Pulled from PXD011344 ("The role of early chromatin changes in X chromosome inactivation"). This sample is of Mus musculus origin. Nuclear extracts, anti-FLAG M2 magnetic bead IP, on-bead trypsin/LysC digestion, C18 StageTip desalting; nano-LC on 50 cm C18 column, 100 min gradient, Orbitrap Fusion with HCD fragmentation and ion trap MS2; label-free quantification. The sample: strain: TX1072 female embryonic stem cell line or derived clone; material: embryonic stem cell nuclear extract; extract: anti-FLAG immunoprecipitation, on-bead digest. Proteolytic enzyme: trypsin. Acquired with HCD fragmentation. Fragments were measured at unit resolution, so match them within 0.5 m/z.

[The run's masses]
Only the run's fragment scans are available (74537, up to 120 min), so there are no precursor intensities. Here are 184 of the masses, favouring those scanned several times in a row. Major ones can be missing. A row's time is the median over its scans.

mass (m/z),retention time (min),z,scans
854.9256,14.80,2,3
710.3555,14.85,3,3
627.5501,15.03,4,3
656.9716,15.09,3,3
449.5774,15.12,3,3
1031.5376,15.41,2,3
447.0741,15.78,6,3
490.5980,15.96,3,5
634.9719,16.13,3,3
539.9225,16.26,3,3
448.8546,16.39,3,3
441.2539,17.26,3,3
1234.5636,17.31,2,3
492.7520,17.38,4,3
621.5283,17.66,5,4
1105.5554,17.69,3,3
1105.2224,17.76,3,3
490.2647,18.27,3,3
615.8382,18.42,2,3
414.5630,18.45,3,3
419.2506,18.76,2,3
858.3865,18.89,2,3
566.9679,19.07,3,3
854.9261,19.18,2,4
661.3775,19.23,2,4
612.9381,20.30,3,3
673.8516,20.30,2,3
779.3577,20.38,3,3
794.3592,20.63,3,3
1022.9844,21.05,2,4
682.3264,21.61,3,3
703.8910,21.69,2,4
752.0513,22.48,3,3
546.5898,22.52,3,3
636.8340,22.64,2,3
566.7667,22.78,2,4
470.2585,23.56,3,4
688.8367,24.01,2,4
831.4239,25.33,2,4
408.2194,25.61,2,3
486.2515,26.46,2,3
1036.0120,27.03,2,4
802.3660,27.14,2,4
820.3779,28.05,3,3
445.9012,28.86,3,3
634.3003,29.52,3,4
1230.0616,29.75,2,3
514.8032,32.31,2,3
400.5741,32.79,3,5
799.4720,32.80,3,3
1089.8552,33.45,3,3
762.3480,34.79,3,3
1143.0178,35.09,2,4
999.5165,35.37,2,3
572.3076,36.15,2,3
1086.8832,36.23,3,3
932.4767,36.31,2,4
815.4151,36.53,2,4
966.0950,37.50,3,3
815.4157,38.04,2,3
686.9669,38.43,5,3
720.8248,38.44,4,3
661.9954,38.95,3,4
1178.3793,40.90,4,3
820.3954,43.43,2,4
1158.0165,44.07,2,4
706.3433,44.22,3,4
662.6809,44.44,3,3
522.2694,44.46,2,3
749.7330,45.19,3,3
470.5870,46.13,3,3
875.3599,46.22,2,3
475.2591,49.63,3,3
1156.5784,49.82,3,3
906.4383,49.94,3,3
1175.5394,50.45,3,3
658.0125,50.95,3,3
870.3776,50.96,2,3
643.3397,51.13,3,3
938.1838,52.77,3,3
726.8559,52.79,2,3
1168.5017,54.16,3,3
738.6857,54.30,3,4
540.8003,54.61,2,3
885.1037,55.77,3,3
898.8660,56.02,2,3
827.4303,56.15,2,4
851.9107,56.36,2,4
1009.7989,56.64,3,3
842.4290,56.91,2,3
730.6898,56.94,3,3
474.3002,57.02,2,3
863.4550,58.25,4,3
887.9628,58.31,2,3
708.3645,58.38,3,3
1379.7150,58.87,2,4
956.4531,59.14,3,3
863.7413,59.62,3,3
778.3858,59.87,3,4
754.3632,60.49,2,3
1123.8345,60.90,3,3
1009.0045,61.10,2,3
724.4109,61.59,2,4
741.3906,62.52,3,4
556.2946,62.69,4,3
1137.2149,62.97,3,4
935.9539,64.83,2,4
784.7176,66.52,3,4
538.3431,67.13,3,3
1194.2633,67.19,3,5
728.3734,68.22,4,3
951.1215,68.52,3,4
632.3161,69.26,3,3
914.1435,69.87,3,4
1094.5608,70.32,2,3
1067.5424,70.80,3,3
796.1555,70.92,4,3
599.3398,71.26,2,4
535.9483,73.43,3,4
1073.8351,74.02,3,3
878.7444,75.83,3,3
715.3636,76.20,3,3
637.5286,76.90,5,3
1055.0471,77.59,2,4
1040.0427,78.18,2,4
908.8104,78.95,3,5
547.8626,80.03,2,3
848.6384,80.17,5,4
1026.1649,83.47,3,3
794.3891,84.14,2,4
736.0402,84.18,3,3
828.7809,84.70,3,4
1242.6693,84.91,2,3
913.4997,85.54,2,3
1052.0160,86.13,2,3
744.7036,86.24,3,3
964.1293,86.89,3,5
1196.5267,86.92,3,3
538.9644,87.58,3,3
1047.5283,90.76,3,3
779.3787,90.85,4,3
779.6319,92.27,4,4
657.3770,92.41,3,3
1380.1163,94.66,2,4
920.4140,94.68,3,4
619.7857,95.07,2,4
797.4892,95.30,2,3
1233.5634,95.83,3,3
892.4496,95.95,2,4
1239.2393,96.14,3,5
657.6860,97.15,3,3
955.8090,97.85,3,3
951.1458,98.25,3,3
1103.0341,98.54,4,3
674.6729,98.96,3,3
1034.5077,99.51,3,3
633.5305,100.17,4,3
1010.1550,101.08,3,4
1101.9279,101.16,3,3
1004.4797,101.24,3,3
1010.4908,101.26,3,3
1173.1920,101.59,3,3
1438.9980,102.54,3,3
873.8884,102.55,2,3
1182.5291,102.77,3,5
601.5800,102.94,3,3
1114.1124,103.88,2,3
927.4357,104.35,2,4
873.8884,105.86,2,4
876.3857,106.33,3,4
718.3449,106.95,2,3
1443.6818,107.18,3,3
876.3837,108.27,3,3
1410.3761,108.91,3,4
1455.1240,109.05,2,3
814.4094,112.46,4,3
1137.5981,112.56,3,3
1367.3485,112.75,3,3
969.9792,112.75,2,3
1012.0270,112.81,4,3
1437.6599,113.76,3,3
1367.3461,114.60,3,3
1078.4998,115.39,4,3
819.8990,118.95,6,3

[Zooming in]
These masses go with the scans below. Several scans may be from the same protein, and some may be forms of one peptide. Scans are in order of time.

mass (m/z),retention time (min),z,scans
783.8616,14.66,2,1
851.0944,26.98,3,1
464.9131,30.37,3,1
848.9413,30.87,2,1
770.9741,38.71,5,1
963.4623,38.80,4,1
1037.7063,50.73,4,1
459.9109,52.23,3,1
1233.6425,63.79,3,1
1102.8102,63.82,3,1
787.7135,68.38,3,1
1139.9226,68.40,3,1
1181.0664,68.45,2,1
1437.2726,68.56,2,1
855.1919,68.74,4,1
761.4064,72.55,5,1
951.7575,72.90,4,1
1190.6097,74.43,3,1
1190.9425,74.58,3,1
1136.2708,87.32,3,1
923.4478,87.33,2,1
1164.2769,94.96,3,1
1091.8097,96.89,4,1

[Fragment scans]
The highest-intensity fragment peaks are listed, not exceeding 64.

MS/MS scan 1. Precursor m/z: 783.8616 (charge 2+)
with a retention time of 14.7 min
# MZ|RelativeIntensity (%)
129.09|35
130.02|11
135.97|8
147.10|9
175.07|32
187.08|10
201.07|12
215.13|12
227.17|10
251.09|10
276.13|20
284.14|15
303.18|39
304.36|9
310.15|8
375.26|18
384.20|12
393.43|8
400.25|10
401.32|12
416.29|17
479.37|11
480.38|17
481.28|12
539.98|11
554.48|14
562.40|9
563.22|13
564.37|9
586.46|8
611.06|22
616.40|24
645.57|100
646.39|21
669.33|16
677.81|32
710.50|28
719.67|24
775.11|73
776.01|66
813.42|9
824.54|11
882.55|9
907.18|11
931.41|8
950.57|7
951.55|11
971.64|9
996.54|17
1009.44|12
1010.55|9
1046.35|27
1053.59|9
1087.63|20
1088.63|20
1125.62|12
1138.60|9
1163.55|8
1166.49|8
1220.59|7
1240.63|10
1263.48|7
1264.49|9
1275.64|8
Labelled peaks: none made
Sequence: no confident match

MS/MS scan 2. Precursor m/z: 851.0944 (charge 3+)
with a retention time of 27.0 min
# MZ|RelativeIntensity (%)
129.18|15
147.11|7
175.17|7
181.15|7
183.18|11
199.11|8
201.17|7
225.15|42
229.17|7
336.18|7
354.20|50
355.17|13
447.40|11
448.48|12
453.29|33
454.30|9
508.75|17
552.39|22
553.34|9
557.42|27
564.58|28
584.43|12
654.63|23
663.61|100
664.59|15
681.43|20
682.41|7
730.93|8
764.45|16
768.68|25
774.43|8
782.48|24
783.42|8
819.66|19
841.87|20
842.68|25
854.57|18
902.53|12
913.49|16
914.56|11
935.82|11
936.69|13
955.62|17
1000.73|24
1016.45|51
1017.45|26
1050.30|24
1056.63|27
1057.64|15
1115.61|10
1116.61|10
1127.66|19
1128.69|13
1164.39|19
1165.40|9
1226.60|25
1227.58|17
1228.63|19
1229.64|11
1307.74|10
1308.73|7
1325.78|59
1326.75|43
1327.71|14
Labelled peaks: 129.18 y1-H2O, 147.11 y1, 225.15 b2, 336.18 b3-H2O, 354.20 b3, 355.17 b3 M+1, 447.40 y4, 453.29 b4, 454.30 b4 M+1, 508.75 b9++, 552.39 b5, 553.34 b5 M+1, 557.42 b10++, 564.58 y11++, 584.43 y5, 663.61 y13++, 681.43 b6, 682.41 b6 M+1, 764.45 b7-H2O, 768.68 y15++, 782.48 b7, 783.42 b7 M+1, 854.57 y8, 913.49 b8, 914.56 b8 M+1, 955.62 y9, 1000.73 y19++, 1016.45 b9, 1017.45 b9 M+1, 1050.30 y20++, 1056.63 y10, 1057.64 y10 M+1, 1127.66 y11, 1128.69 y11 M+1, 1164.39 y22++, 1226.60 b11, 1227.58 b11 M+1, 1228.63 y12, 1229.64 y12 M+1, 1307.74 y13-H2O, 1325.78 y13, 1326.75 y13 M+1
Sequence: SHEVVETMCPLPTATTGNVHTAKK (almost certain, 99%)
Protein: KN motif and ankyrin repeat domain-containing protein 2 (Kank2, Q8BX02)

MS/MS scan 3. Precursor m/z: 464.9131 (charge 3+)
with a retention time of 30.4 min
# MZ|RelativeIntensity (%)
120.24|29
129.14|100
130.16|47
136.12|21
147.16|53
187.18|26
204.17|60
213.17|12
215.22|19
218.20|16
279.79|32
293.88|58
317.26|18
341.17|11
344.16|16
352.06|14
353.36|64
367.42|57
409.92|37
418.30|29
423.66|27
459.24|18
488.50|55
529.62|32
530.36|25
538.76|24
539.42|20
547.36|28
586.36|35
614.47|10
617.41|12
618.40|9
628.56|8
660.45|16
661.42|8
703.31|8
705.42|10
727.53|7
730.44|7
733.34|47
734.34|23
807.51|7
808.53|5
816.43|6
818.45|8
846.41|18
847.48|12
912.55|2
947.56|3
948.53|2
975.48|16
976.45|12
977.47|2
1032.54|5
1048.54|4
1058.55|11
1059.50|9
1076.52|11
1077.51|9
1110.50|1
Labelled peaks: 120.24 immonium F, 129.14 y1-H2O, 136.12 immonium Y, 147.16 y1, 187.18 y2-NH3, 204.17 y2, 293.88 b4++, 317.26 y3, 367.42 b5++, 418.30 y4, 423.66 b6++, 459.24 parent-H2O+++, 488.50 b7++, 538.76 b8++, 547.36 y5, 586.36 b4, 628.56 y10++, 660.45 y6, 661.42 y6 M+1, 733.34 b5, 734.34 b5 M+1, 807.51 y7, 846.41 b6, 847.48 b6 M+1, 975.48 b7, 976.45 b7 M+1, 1048.54 a8, 1058.55 b8-H2O, 1076.52 b8, 1077.51 b8 M+1
Sequence: HRYEFLETLGK (almost certain, 99%)
Protein: NUAK family SNF1-like kinase 2 (Nuak2, Q8BZN4)

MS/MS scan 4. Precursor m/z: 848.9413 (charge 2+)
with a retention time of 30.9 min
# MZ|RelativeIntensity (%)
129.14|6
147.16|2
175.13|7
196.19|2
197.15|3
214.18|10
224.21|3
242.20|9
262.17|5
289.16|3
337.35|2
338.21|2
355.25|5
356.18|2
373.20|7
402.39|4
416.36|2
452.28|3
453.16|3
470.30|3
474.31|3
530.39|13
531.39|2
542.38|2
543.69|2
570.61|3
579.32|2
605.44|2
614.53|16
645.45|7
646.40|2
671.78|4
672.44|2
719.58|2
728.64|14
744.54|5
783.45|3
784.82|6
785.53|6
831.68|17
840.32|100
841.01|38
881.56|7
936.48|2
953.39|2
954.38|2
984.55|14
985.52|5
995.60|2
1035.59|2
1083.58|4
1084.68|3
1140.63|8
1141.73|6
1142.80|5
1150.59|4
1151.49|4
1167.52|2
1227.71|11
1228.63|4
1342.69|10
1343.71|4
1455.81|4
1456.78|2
Labelled peaks: 175.13 y1, 214.18 a2, 224.21 b2-H2O, 242.20 b2, 289.16 y2, 337.35 b3-H2O, 338.21 b3-NH3, 355.25 b3, 356.18 b3 M+1, 402.39 y3, 452.28 b4-H2O, 470.30 b4, 530.39 y4, 531.39 y4 M+1, 542.38 y9++, 614.53 y11++ or b6, 645.45 y5, 646.40 y5 M+1, 671.78 y12++, 728.64 y13++, 744.54 y6, 840.32 parent-H2O++, 881.56 y7, 936.48 b9-NH3, 984.55 y8, 985.52 y8 M+1, 1035.59 b10-NH3, 1083.58 y9, 1084.68 y9 M+1, 1140.63 y10, 1141.73 y10 M+1, 1150.59 b11-NH3, 1167.52 b11, 1227.71 y11, 1228.63 y11 M+1, 1342.69 y12, 1343.71 y12 M+1, 1455.81 y13, 1456.78 y13 M+1
Sequence: QLLDSGVCHVDKLNR (almost certain, 99%)
Protein: KN motif and ankyrin repeat domain-containing protein 2 (Kank2, Q8BX02)

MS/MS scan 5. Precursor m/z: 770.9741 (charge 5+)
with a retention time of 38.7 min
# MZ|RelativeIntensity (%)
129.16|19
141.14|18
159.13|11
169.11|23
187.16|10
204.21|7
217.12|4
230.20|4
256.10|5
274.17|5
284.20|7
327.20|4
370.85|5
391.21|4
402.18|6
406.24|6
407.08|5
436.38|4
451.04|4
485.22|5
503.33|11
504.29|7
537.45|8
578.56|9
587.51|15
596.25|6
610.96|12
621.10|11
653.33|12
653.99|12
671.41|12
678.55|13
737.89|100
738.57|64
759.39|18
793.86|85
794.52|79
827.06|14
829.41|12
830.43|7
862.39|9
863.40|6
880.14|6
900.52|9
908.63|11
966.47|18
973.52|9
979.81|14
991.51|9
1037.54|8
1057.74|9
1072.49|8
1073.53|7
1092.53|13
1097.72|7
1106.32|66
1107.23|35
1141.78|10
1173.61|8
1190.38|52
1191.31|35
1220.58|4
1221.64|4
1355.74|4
Labelled peaks: 129.16 y1-H2O, 187.16 y2-NH3, 204.21 y2, 230.20 b2, 402.18 b4, 451.04 b10++, 485.22 b5-H2O, 503.33 b5, 587.51 b13++, 610.96 y11++, 653.33 b7-H2O, 671.41 b7, 737.89 y20+++, 759.39 y7, 793.86 y22+++, 827.06 y23+++, 829.41 b9, 830.43 b9 M+1, 862.39 y8, 863.40 y8 M+1, 900.52 b10, 908.63 y16++, 973.52 y9-H2O, 991.51 y9, 1057.74 y19++, 1072.49 b12, 1092.53 y10, 1106.32 y20++, 1141.78 y21++, 1173.61 b13, 1190.38 y22++, 1220.58 y11, 1355.74 b15-H2O
Sequence: TKGDTPASAAGDTLSVPAPAVQHEDTIKTECPNTNEGK (almost certain, 99%)
Protein: a variant or close relative of MICOS complex subunit Mic60 (Immt, Q8CAQ8)

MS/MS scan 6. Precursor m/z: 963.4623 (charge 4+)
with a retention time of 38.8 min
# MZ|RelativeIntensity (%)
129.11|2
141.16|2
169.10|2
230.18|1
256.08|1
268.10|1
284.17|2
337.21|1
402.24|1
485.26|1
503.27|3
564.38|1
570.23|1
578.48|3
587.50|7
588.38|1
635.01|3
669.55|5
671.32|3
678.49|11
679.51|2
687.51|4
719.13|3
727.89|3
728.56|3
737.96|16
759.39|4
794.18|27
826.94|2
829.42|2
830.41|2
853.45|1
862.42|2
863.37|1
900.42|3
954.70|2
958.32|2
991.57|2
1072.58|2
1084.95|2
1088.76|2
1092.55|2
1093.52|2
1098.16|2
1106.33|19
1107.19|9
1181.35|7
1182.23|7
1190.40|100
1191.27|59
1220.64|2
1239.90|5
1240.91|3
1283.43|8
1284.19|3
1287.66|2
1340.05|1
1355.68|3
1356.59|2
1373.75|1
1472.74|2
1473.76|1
The same neutral mass as scan 5, in a different charge state and at about the same time. Recurring here: that scan's b13++, y7, y10, y20++, y20+++, y22++, y22+++ and y23+++.
Labelled peaks: 129.11 y1-H2O, 503.27 b5, 587.50 b13++, 671.32 b7, 678.49 b15-H2O++, 687.51 b15++, 737.96 y20+++, 759.39 y7, 794.18 y22+++, 826.94 y23+++, 829.42 b9, 900.42 b10, 954.70 b21++, 1072.58 b12, 1092.55 y10, 1093.52 y10 M+1, 1106.33 y20++, 1190.40 y22++, 1239.90 y23++, 1283.43 y24++, 1355.68 b15-H2O, 1472.74 b16, 1473.76 b16 M+1
Sequence: TKGDTPASAAGDTLSVPAPAVQHEDTIKTECPNTNEGK (almost certain, 99%)
Protein: a variant or close relative of MICOS complex subunit Mic60 (Immt, Q8CAQ8)

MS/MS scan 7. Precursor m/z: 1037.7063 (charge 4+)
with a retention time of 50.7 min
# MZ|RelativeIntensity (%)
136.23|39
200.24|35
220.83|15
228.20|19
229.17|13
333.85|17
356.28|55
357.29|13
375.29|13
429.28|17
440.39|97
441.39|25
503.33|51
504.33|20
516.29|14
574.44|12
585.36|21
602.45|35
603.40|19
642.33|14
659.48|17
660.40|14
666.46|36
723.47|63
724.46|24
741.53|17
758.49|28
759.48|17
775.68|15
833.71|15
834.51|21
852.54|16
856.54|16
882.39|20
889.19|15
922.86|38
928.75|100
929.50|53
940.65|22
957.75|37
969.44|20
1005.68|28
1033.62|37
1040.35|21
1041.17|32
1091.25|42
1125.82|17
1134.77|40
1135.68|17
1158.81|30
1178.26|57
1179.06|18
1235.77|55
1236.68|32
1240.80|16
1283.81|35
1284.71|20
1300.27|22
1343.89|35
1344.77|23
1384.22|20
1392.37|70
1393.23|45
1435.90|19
Labelled peaks: 136.23 immonium Y, 200.24 a2, 220.83 y4++, 228.20 b2, 333.85 y6++, 356.28 b3, 357.29 b3 M+1, 440.39 y4, 441.39 y4 M+1, 503.33 b4, 504.33 b4 M+1, 574.44 a5, 585.36 b5-NH3, 602.45 b5, 642.33 y12++ or b6-NH3, 659.48 b6, 666.46 y6, 723.47 y7, 724.46 y7 M+1, 741.53 b7-NH3, 758.49 b7, 759.48 b7 M+1, 775.68 y14++ or b15++, 834.51 y8-H2O, 852.54 y8, 928.75 y26+++, 929.50 b9, 940.65 y17++, 957.75 y27+++, 1033.62 parent-H2O++++, 1040.35 y19++, 1091.25 y20++, 1134.77 y21++, 1178.26 y22++, 1235.77 y23++ or b24++, 1283.81 y12, 1284.71 y12 M+1, 1300.27 y24++ or b25++, 1343.89 y25++, 1392.37 y26++, 1435.90 y27++
Sequence: NLQFVGVNGGYESPSEDSSTAENSEHESTENEGPEPPAR (almost certain, 99%)
Protein: KN motif and ankyrin repeat domain-containing protein 2 (Kank2, Q8BX02)

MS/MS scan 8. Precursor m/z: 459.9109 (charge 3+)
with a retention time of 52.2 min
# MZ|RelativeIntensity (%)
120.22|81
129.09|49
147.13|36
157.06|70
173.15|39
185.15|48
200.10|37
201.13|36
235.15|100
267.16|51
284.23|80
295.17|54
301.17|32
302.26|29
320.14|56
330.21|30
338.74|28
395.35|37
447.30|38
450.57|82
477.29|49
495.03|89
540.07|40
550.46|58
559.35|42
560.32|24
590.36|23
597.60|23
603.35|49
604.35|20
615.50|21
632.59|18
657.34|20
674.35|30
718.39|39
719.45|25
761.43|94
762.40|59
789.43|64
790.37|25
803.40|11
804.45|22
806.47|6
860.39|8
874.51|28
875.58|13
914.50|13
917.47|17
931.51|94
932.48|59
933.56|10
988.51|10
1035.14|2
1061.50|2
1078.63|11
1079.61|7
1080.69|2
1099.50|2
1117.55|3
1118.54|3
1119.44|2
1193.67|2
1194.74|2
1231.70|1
Labelled peaks: 120.22 immonium F, 129.09 y1-H2O, 147.13 y1, 185.15 b2, 284.23 y2, 447.30 y3 or b4, 540.07 y9++, 560.32 y4, 597.60 y10++, 657.34 y5-NH3, 674.35 y5, 761.43 y6, 762.40 y6 M+1, 874.51 y7, 875.58 y7 M+1, 914.50 y8-NH3 or b9-NH3, 931.51 y8 or b9, 1061.50 y9-NH3, 1078.63 y9, 1079.61 y9 M+1, 1193.67 y10, 1231.70 b11
Sequence: IADFGLSNLYHK (almost certain, 99%)
Protein: NUAK family SNF1-like kinase 2 (Nuak2, Q8BZN4)

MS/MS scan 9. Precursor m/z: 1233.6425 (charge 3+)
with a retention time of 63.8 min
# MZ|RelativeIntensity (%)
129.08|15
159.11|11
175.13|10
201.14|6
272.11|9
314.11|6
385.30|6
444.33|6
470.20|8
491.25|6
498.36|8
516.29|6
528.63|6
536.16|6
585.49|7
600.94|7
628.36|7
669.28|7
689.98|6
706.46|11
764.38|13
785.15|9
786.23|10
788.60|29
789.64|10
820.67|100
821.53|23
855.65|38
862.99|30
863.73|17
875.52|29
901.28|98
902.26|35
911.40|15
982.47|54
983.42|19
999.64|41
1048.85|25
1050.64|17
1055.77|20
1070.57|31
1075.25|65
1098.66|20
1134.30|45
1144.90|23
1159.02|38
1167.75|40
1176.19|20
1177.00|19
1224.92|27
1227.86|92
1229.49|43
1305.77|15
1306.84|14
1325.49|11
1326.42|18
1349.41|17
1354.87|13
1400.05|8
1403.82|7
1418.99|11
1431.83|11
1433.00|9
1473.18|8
Labelled peaks: 175.13 y1, 272.11 y2, 385.30 y3, 491.25 b5, 498.36 y4, 585.49 y5, 764.38 b8, 1048.85 y10, 1134.30 b21++, 1431.83 y14, 1433.00 y14 M+1
Sequence: KSSTSSGEVQEDPQELRPVPDTPGQPVPAVSLLPR at M+1 (highly likely, 85%)
Protein: NUAK family SNF1-like kinase 2 (Nuak2, Q8BZN4)

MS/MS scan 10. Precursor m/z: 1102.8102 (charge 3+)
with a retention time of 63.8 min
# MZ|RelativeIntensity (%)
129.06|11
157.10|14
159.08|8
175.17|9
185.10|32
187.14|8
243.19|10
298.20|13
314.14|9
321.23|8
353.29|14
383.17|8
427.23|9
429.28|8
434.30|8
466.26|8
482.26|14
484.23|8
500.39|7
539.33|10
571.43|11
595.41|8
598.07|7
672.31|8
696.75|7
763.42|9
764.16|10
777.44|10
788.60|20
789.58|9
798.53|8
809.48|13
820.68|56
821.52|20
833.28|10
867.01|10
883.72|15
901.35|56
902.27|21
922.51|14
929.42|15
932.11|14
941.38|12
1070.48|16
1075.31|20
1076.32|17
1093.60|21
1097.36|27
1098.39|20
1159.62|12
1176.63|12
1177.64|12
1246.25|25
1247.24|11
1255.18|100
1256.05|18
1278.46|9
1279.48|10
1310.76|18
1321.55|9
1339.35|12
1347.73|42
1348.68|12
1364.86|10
Labelled peaks: 129.06 y1-H2O, 157.10 a2, 159.08 immonium W, 185.10 b2, 298.20 b3, 321.23 y3, 427.23 b4, 434.30 y4, 571.43 y5, 595.41 b6-H2O, 672.31 y6, 798.53 b8, 883.72 y17++, 932.11 y26+++, 1070.48 y9-H2O, 1255.18 y23++, 1347.73 y25++
Sequence: IALESVGQPEEQMESGNCSGGDDDWTHLSSK (highly likely, 90%)
Protein: Sequestosome-1 (Sqstm1, Q64337)

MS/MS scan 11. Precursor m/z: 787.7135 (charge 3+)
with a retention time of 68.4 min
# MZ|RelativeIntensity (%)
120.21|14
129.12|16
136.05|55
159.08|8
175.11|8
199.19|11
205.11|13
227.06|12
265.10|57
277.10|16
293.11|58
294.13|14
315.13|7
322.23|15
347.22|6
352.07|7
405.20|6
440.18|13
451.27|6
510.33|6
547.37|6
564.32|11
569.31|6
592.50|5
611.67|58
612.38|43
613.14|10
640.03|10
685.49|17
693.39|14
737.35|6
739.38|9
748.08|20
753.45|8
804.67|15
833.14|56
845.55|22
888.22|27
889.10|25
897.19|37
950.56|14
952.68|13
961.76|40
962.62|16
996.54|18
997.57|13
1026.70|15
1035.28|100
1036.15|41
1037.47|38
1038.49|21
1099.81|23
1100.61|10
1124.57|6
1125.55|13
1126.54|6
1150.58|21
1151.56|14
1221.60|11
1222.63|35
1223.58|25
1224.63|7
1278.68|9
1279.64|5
Labelled peaks: 120.21 immonium F, 136.05 immonium Y, 175.11 y1, 265.10 a2, 293.11 b2, 322.23 y2, 347.22 y5++, 440.18 b3, 451.27 y3, 547.37 y4-NH3, 564.32 y4, 569.31 b4, 640.03 y10++, 693.39 y5, 737.35 b6-NH3, 748.08 y12++, 804.67 y13++, 833.14 y14++, 897.19 y15++, 950.56 y7, 952.68 y16-H2O++, 961.76 y16++, 1035.28 y17++, 1037.47 y8, 1038.49 y8 M+1, 1099.81 y18++, 1150.58 y9, 1151.56 y9 M+1, 1278.68 y10, 1279.64 y10 M+1
Sequence: YEFEQGLSEKLSEQELEFR (almost certain, 99%)
Protein: MICOS complex subunit Mic60 (Immt, Q8CAQ8)

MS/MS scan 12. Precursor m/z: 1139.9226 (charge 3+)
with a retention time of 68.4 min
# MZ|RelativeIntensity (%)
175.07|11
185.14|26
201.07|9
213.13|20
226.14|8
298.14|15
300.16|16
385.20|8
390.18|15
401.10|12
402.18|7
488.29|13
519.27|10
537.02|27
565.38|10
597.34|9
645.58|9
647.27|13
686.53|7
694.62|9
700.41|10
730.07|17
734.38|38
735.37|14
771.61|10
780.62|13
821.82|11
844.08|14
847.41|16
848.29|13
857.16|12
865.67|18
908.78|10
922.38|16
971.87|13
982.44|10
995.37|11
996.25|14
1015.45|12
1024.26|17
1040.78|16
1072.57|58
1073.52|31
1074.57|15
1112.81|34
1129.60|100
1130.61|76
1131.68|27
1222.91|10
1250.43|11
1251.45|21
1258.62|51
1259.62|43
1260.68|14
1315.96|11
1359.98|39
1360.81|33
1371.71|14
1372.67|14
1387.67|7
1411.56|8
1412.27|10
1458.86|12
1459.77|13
Labelled peaks: 175.07 y1, 185.14 a2, 213.13 b2, 300.16 b3, 390.18 y3, 488.29 y8++, 519.27 y4, 537.02 y9++, 565.38 y10++, 597.34 b6, 647.27 y5, 686.53 y12++, 700.41 b7, 730.07 y13++, 734.38 y6, 735.37 y6 M+1, 780.62 y14++, 844.08 b17++, 847.41 y7, 1024.26 b21++, 1072.57 y9, 1073.52 y9 M+1, 1112.81 y22++, 1129.60 y10, 1130.61 y10 M+1, 1258.62 y11, 1259.62 y11 M+1, 1359.98 y26++, 1371.71 y12, 1372.67 y12 M+1, 1411.56 y27++, 1458.86 y13, 1459.77 y13 M+1
Sequence: VLSPAECPQLRPPGAAVATTSLEGPQLSQESQR (almost certain, 99%)
Protein: KN motif and ankyrin repeat domain-containing protein 2 (Kank2, Q8BX02)

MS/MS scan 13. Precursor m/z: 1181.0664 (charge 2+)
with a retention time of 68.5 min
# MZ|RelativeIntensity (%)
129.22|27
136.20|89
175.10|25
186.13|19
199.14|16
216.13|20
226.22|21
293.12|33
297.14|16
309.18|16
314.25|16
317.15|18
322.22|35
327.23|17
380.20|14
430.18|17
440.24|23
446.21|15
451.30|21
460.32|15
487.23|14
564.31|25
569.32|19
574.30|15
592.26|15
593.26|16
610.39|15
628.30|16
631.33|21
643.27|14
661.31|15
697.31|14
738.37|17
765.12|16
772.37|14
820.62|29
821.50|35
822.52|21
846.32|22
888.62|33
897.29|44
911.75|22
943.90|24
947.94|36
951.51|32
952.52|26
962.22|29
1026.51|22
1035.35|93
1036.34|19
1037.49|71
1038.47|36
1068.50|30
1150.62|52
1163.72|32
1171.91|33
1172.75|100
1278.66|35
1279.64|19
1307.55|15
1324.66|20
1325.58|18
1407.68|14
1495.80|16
The same neutral mass as scan 11, at another charge and at about the same time. Shared peaks include that scan's y2, y3, y4, y8, y9, y10, y15++ and y17++.
Labelled peaks: 175.10 y1, 293.12 b2, 322.22 y2, 440.24 b3, 451.30 y3, 564.31 y4, 569.32 b4, 697.31 b5, 821.50 y6, 822.52 y6 M+1, 897.29 y15++, 1035.35 y17++, 1037.49 y8, 1038.47 y8 M+1, 1150.62 y9, 1171.91 parent-H2O++, 1278.66 y10, 1279.64 y10 M+1, 1307.55 b11-NH3, 1324.66 b11, 1325.58 b11 M+1, 1407.68 y11
Sequence: YEFEQGLSEKLSEQELEFR (almost certain, 99%)
Protein: MICOS complex subunit Mic60 (Immt, Q8CAQ8)

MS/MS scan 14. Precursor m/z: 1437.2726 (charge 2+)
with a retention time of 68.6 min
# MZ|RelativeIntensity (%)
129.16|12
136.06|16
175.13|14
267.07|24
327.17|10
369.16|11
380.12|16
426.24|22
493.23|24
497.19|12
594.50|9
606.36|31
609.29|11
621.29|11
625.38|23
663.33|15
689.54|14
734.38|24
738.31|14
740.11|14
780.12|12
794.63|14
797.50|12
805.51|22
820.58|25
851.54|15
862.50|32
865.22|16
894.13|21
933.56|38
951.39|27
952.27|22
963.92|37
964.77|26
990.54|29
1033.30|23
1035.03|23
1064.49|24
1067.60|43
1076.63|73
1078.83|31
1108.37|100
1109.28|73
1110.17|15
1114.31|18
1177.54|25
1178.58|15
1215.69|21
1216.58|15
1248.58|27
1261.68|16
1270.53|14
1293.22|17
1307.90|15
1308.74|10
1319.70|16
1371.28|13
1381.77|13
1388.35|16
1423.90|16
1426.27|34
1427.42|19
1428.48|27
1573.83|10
Labelled peaks: 175.13 y1, 267.07 b2, 369.16 y3, 380.12 b3, 426.24 y4, 493.23 b4, 497.19 y5, 606.36 b5, 625.38 y6, 663.33 b6, 734.38 b7, 738.31 y7, 805.51 b8, 851.54 y8, 862.50 b9, 894.13 y19++, 933.56 b10, 990.54 b11, 1035.03 y23++, 1076.63 y11, 1177.54 y12, 1178.58 y12 M+1, 1215.69 b14, 1216.58 b14 M+1, 1248.58 y13, 1428.48 parent-H2O++
Sequence: HELLLGAAGAGPGAGPQQATPGALLQAGPPR (almost certain, 99%)
Protein: U5 small nuclear ribonucleoprotein 40 kDa protein (Snrnp40, Q6PE01)

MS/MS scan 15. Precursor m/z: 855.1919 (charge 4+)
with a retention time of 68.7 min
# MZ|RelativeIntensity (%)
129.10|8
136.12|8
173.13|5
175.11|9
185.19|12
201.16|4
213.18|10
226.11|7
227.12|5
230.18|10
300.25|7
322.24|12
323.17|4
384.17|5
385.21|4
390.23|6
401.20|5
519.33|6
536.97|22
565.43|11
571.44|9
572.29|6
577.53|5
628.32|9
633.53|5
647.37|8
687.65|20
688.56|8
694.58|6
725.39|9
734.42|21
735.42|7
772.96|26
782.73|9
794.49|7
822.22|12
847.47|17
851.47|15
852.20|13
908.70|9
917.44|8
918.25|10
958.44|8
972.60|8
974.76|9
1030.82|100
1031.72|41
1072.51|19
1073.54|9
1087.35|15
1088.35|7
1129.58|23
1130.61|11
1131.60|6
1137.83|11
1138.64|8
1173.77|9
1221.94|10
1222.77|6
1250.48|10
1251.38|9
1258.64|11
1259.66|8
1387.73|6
The same neutral mass as scan 12, in a different charge state and at about the same time. Recurring here: that scan's y5, y6, y7, y9, y9++, y10, y10++ and y11.
Labelled peaks: 175.11 y1, 185.19 a2, 213.18 b2, 300.25 b3, 390.23 y3, 519.33 y4, 536.97 y9++, 565.43 y10++, 647.37 y5, 734.42 y6, 735.42 y6 M+1, 847.47 y7, 958.44 y8-NH3, 1072.51 y9, 1073.54 y9 M+1, 1129.58 y10, 1130.61 y10 M+1, 1173.77 b24++, 1258.64 y11, 1259.66 y11 M+1
Sequence: VLSPAECPQLRPPGAAVATTSLEGPQLSQESQR (highly likely, 90%)
Protein: KN motif and ankyrin repeat domain-containing protein 2 (Kank2, Q8BX02)

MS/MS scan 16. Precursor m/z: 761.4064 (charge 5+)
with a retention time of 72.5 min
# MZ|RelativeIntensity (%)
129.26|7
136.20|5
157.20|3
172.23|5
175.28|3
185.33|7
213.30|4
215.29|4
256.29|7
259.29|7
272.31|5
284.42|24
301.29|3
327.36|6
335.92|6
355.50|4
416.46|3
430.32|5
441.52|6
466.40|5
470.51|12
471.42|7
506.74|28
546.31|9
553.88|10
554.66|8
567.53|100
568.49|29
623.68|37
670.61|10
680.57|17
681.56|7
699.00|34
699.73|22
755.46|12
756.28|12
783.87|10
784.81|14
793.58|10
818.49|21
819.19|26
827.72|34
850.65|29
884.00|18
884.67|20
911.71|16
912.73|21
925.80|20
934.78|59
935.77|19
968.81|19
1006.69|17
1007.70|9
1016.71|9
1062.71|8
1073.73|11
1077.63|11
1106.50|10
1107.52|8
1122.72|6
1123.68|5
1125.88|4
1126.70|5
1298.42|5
Labelled peaks: 129.26 a1, 175.28 y1, 272.31 y2, 284.42 y5++, 335.92 b5++, 470.51 y4, 506.74 b9++, 567.53 y5, 568.49 y5 M+1, 670.61 b13++ or b5, 680.57 y6, 681.56 y6 M+1, 699.00 b14++, 755.46 b15++, 793.58 y7, 827.72 b17++, 850.65 y8, 884.00 b18++, 934.78 b19++, 968.81 y21++, 1006.69 y10, 1007.70 y10 M+1, 1077.63 y11, 1298.42 b28-H2O++
Sequence: RRLEDQAAAPSSGGLGSLTPSAAGSTSSLAGVGLLPPTPR (almost certain, 99%)
Protein: KN motif and ankyrin repeat domain-containing protein 2 (Kank2, Q8BX02)

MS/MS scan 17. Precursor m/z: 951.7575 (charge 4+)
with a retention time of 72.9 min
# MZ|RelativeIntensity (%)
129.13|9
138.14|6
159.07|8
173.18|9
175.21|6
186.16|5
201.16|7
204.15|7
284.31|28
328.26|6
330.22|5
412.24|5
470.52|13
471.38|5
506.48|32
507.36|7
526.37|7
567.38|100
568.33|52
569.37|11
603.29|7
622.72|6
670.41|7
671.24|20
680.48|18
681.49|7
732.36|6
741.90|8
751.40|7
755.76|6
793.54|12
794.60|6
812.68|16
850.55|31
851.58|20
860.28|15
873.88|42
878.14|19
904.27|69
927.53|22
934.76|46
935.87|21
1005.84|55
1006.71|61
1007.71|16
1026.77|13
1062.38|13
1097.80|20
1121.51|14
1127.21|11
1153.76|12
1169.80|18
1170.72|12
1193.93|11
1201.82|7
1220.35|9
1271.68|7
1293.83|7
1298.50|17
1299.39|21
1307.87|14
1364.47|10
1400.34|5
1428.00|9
Labelled peaks: 129.13 a1, 175.21 y1, 284.31 y5++, 506.48 b9++, 567.38 y5, 670.41 b5, 680.48 y6, 681.49 y6 M+1, 732.36 b23+++, 751.40 b24+++, 755.76 b15++, 793.54 y7, 794.60 y7 M+1, 850.55 y8, 851.58 y8 M+1, 934.76 b19++, 1006.71 y10, 1007.71 y10 M+1, 1026.77 b21++, 1062.38 b22++, 1097.80 b23++, 1169.80 b25++, 1220.35 b26++, 1428.00 b31++
Sequence: RRLEDQAAAPSSGGLGSLTPSAAGSTSSLAGVGLLPPTPR at M+1 (more likely than not, 70%); RRLEDQ(deam)AAAPSSGGLGSLTPSAAGSTSSLAGVGLLPPTPR (less likely, 15%)
Protein: KN motif and ankyrin repeat domain-containing protein 2 (Kank2, Q8BX02)

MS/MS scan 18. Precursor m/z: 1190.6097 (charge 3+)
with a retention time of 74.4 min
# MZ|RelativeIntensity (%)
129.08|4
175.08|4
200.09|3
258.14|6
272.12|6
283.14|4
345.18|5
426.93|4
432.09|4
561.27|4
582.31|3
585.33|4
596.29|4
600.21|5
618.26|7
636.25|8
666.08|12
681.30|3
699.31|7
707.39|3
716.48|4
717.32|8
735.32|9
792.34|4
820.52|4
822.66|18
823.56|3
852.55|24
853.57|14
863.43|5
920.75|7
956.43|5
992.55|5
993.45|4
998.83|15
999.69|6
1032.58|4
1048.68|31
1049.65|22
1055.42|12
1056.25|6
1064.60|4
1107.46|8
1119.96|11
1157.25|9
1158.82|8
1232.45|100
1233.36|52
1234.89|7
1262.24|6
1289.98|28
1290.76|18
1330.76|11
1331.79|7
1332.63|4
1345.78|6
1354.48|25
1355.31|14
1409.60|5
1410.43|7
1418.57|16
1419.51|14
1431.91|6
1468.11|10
Labelled peaks: 258.14 b3-H2O, 272.12 y2, 345.18 b4-H2O, 426.93 y8++, 585.33 y5, 618.26 b7-H2O, 636.25 b7, 666.08 y13++ or y19+++, 716.48 y14++, 717.32 b8-H2O, 735.32 b8, 822.66 y16++, 852.55 y8, 853.57 y8 M+1, 863.43 b9, 920.75 y18++, 992.55 b10, 993.45 b10 M+1, 998.83 y19++, 1048.68 y10, 1049.65 y10 M+1, 1055.42 y20++, 1107.46 b11, 1119.96 y21++, 1232.45 y23++, 1289.98 y24++, 1330.76 y13, 1331.79 y13 M+1, 1354.48 y25++, 1418.57 y26++, 1431.91 y14, 1468.11 y27++
Sequence: SSTSSGEVQEDPQELRPVPDTPGQPVPAVSLLPR (almost certain, 99%)
Protein: NUAK family SNF1-like kinase 2 (Nuak2, Q8BZN4)

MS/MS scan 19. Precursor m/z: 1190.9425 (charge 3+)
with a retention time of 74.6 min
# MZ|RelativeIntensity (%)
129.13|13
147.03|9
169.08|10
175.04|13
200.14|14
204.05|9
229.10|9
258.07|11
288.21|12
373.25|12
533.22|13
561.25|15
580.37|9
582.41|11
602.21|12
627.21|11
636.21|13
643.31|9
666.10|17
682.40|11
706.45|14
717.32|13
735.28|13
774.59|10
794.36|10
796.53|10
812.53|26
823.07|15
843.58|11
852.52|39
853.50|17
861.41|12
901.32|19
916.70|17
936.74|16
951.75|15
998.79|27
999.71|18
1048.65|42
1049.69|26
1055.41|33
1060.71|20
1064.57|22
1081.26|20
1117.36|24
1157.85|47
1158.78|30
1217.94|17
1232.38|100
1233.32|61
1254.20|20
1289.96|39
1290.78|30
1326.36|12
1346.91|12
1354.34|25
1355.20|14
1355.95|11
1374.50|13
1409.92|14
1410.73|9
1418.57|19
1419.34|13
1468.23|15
Labelled peaks: 147.03 a2, 175.04 y1 or b2, 258.07 b3-H2O, 636.21 b7, 666.10 y13++ or y19+++, 717.32 b8-H2O, 735.28 b8, 852.52 y8, 853.50 y8 M+1, 951.75 y9, 998.79 y19++, 1048.65 y10, 1049.69 y10 M+1, 1055.41 y20++, 1232.38 y23++, 1289.96 y24++, 1354.34 y25++, 1418.57 y26++, 1468.23 y27++
Sequence: SSTSSGEVQEDPQELRPVPDTPGQPVPAVSLLPR at M+1 (highly likely, 85%)
Protein: NUAK family SNF1-like kinase 2 (Nuak2, Q8BZN4)

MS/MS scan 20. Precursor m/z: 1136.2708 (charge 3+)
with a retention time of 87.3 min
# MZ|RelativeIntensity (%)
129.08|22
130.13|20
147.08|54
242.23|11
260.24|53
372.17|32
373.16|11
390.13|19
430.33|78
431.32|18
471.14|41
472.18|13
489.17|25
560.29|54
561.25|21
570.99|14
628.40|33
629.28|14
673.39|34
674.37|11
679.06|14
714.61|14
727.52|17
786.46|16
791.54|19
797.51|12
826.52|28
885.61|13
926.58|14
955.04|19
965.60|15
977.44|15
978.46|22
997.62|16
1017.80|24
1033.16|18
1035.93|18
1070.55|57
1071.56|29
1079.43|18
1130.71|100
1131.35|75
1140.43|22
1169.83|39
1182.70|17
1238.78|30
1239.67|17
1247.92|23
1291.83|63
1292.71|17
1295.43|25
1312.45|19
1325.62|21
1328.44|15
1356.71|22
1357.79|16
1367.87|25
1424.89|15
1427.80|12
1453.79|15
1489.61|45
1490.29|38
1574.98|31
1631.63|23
Labelled peaks: 129.08 y1-H2O, 147.08 y1, 242.23 y2-H2O, 260.24 y2, 372.17 b3-H2O, 373.16 b3-H2O M+1, 390.13 b3, 430.33 y4, 431.32 y4 M+1, 471.14 b4-H2O, 472.18 b4-H2O M+1, 489.17 b4, 560.29 b5, 561.25 b5 M+1, 570.99 y11++, 673.39 b6, 674.37 b6 M+1, 679.06 y13++, 714.61 y14++, 727.52 b13++, 786.46 b7, 797.51 y16-H2O++, 826.52 y8, 885.61 y18++, 955.04 b28+++, 965.60 y9-NH3, 977.44 y20++, 1035.93 y31+++, 1070.55 b9, 1071.56 b9 M+1, 1356.71 y13, 1357.79 y13 M+1, 1367.87 y27++, 1427.80 y14, 1453.79 b13, 1489.61 b29++
Sequence: (ac)-MESVALLQRPSQAPSASALASESARPLADGLIK (almost certain, 99%)
Protein: NUAK family SNF1-like kinase 2 (Nuak2, Q8BZN4)

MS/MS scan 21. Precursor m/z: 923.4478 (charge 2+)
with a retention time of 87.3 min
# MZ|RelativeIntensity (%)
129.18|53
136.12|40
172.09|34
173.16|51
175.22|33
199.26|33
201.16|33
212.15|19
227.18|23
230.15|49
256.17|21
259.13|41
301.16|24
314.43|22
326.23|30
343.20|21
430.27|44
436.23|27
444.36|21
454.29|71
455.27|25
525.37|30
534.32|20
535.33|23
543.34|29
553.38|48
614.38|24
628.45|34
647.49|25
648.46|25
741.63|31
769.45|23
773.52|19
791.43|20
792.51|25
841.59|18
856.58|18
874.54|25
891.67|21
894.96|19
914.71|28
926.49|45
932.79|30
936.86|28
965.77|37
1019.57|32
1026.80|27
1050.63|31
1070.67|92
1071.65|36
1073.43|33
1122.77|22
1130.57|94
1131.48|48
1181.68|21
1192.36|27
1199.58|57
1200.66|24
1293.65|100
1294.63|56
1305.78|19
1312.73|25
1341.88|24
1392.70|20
Labelled peaks: 129.18 y1-H2O, 136.12 immonium Y, 326.23 b3, 436.23 b4-H2O, 454.29 b4, 455.27 b4 M+1, 525.37 a5, 535.33 b5-H2O, 553.38 b5, 647.49 y10++, 773.52 b7, 914.71 parent-H2O++, 926.49 y7, 1073.43 y8, 1130.57 y9, 1131.48 y9 M+1, 1293.65 y10, 1294.63 y10 M+1, 1392.70 y11
Sequence: (pyro)-QITQVYGFYDECLRK (almost certain, 99%)
Protein: Serine/threonine-protein phosphatase 2A catalytic subunit alpha isoform (Ppp2ca, P63330) (or a close relative)

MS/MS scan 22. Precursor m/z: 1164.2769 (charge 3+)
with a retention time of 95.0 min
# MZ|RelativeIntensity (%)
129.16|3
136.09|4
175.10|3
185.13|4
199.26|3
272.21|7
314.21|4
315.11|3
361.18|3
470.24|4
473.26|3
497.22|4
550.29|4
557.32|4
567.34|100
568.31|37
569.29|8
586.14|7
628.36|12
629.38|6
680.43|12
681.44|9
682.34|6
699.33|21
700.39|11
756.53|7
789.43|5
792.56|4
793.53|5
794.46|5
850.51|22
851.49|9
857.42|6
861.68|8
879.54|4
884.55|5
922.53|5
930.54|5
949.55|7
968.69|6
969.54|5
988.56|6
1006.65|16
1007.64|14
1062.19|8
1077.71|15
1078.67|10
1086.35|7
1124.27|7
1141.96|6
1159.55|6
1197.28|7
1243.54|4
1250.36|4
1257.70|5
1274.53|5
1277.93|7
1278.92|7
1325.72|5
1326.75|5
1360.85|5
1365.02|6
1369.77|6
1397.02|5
Against scan 16, the neutral mass is about 312.19 Da lighter. The peaks in common include scan 16's y4, y5, y6, y7, y8, y10, y11 and y21++.
Labelled peaks: 175.10 y1, 272.21 y2, 470.24 y4, 550.29 y5-NH3, 557.32 b5, 567.34 y5, 568.31 y5 M+1, 628.36 b6, 629.38 b6 M+1, 680.43 y6, 699.33 b7, 700.39 b7 M+1, 793.53 y7, 850.51 y8, 851.49 y8 M+1, 949.55 y9, 968.69 y21++, 988.56 y10-H2O, 1006.65 y10, 1077.71 y11, 1078.67 y11 M+1
Sequence: LEDQAAAPSSGGLGSLTPSAAGSTSSLAGVGLLPPTPR (highly likely, 90%)
Protein: KN motif and ankyrin repeat domain-containing protein 2 (Kank2, Q8BX02)

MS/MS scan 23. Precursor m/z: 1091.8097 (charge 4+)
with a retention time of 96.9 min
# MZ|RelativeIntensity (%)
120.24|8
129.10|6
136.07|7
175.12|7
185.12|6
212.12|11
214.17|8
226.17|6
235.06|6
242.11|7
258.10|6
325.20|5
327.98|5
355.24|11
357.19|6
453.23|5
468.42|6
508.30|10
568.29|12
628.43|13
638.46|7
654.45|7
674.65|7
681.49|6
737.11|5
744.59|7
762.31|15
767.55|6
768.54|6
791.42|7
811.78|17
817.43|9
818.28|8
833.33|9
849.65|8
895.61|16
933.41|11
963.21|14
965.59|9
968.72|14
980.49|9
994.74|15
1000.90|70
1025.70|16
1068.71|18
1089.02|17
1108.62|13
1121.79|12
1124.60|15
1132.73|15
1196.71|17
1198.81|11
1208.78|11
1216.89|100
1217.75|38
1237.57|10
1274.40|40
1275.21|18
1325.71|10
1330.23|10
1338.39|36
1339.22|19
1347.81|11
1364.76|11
Labelled peaks: 136.07 immonium Y, 175.12 y1, 214.17 a2, 242.11 b2, 355.24 b3, 468.42 b4, 508.30 b5-NH3, 638.46 b6, 744.59 y11++, 811.78 y20+++, 895.61 b8, 968.72 y15++, 1000.90 y25+++, 1068.71 y17++, 1121.79 b10, 1132.73 y18++, 1216.89 y20++, 1274.40 y21++, 1338.39 y22++, 1347.81 b12-NH3, 1364.76 b12
Sequence: QILLGIQELLNEPNIQDPAQAEAYTIYCQNRVEYEKR at M+1 (more likely than not, 75%); QILLGIQELLNEPNIQDPAQAEAYTIYCQN(deam)RVEYEKR (less likely, 10%)
Protein: SUMO-conjugating enzyme UBC9 (Ube2i, P63280)

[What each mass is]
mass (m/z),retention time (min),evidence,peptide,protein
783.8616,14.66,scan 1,not assigned,-
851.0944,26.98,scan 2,SHEVVETMCPLPTATTGNVHTAKK,Kank2
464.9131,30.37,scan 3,HRYEFLETLGK,Nuak2
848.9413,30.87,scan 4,QLLDSGVCHVDKLNR,Kank2
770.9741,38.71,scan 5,TKGDTPASAAGDTLSVPAPAVQHEDTIKTECPNTNEGK,a variant or close relative of Immt
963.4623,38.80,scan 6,TKGDTPASAAGDTLSVPAPAVQHEDTIKTECPNTNEGK,a variant or close relative of Immt
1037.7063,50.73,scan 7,NLQFVGVNGGYESPSEDSSTAENSEHESTENEGPEPPAR,Kank2
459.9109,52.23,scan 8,IADFGLSNLYHK,Nuak2
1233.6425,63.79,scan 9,KSSTSSGEVQEDPQELRPVPDTPGQPVPAVSLLPR at M+1,Nuak2
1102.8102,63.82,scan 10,IALESVGQPEEQMESGNCSGGDDDWTHLSSK,Sqstm1
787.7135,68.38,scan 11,YEFEQGLSEKLSEQELEFR,Immt
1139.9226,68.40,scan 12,VLSPAECPQLRPPGAAVATTSLEGPQLSQESQR,Kank2
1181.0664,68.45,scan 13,YEFEQGLSEKLSEQELEFR,Immt
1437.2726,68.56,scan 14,HELLLGAAGAGPGAGPQQATPGALLQAGPPR,Snrnp40
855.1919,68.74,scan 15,VLSPAECPQLRPPGAAVATTSLEGPQLSQESQR,Kank2
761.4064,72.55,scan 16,RRLEDQAAAPSSGGLGSLTPSAAGSTSSLAGVGLLPPTPR,Kank2
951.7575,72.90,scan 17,RRLEDQAAAPSSGGLGSLTPSAAGSTSSLAGVGLLPPTPR at M+1 (uncertain),Kank2
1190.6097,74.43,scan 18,SSTSSGEVQEDPQELRPVPDTPGQPVPAVSLLPR,Nuak2
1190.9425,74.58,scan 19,SSTSSGEVQEDPQELRPVPDTPGQPVPAVSLLPR at M+1,Nuak2
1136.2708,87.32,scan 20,(ac)-MESVALLQRPSQAPSASALASESARPLADGLIK,Nuak2
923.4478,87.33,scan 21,(pyro)-QITQVYGFYDECLRK,Ppp2ca (or a close relative)
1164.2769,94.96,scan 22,LEDQAAAPSSGGLGSLTPSAAGSTSSLAGVGLLPPTPR,Kank2
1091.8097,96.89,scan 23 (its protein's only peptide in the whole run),QILLGIQELLNEPNIQDPAQAEAYTIYCQNRVEYEKR at M+1 (uncertain),Ube2i (rests on one peptide)

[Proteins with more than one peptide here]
- Scans 2, 4, 7, 12, 15, 16, 17 and 22: 6 peptides of KN motif and ankyrin repeat domain-containing protein 2 (Kank2, Q8BX02). These scans cover residues 133-172, 383-406, 491-562 and 677-691 of its 843 residues.
- Scans 3, 8, 9, 18, 19 and 20: 5 peptides of NUAK family SNF1-like kinase 2 (Nuak2, Q8BZN4). These scans cover residues 1-33, 55-65, 203-214 and 426-460 of its 639 residues.
- Scans 5, 6, 11 and 13: 2 peptides of MICOS complex subunit Mic60 (Immt, Q8CAQ8) or of its close relatives.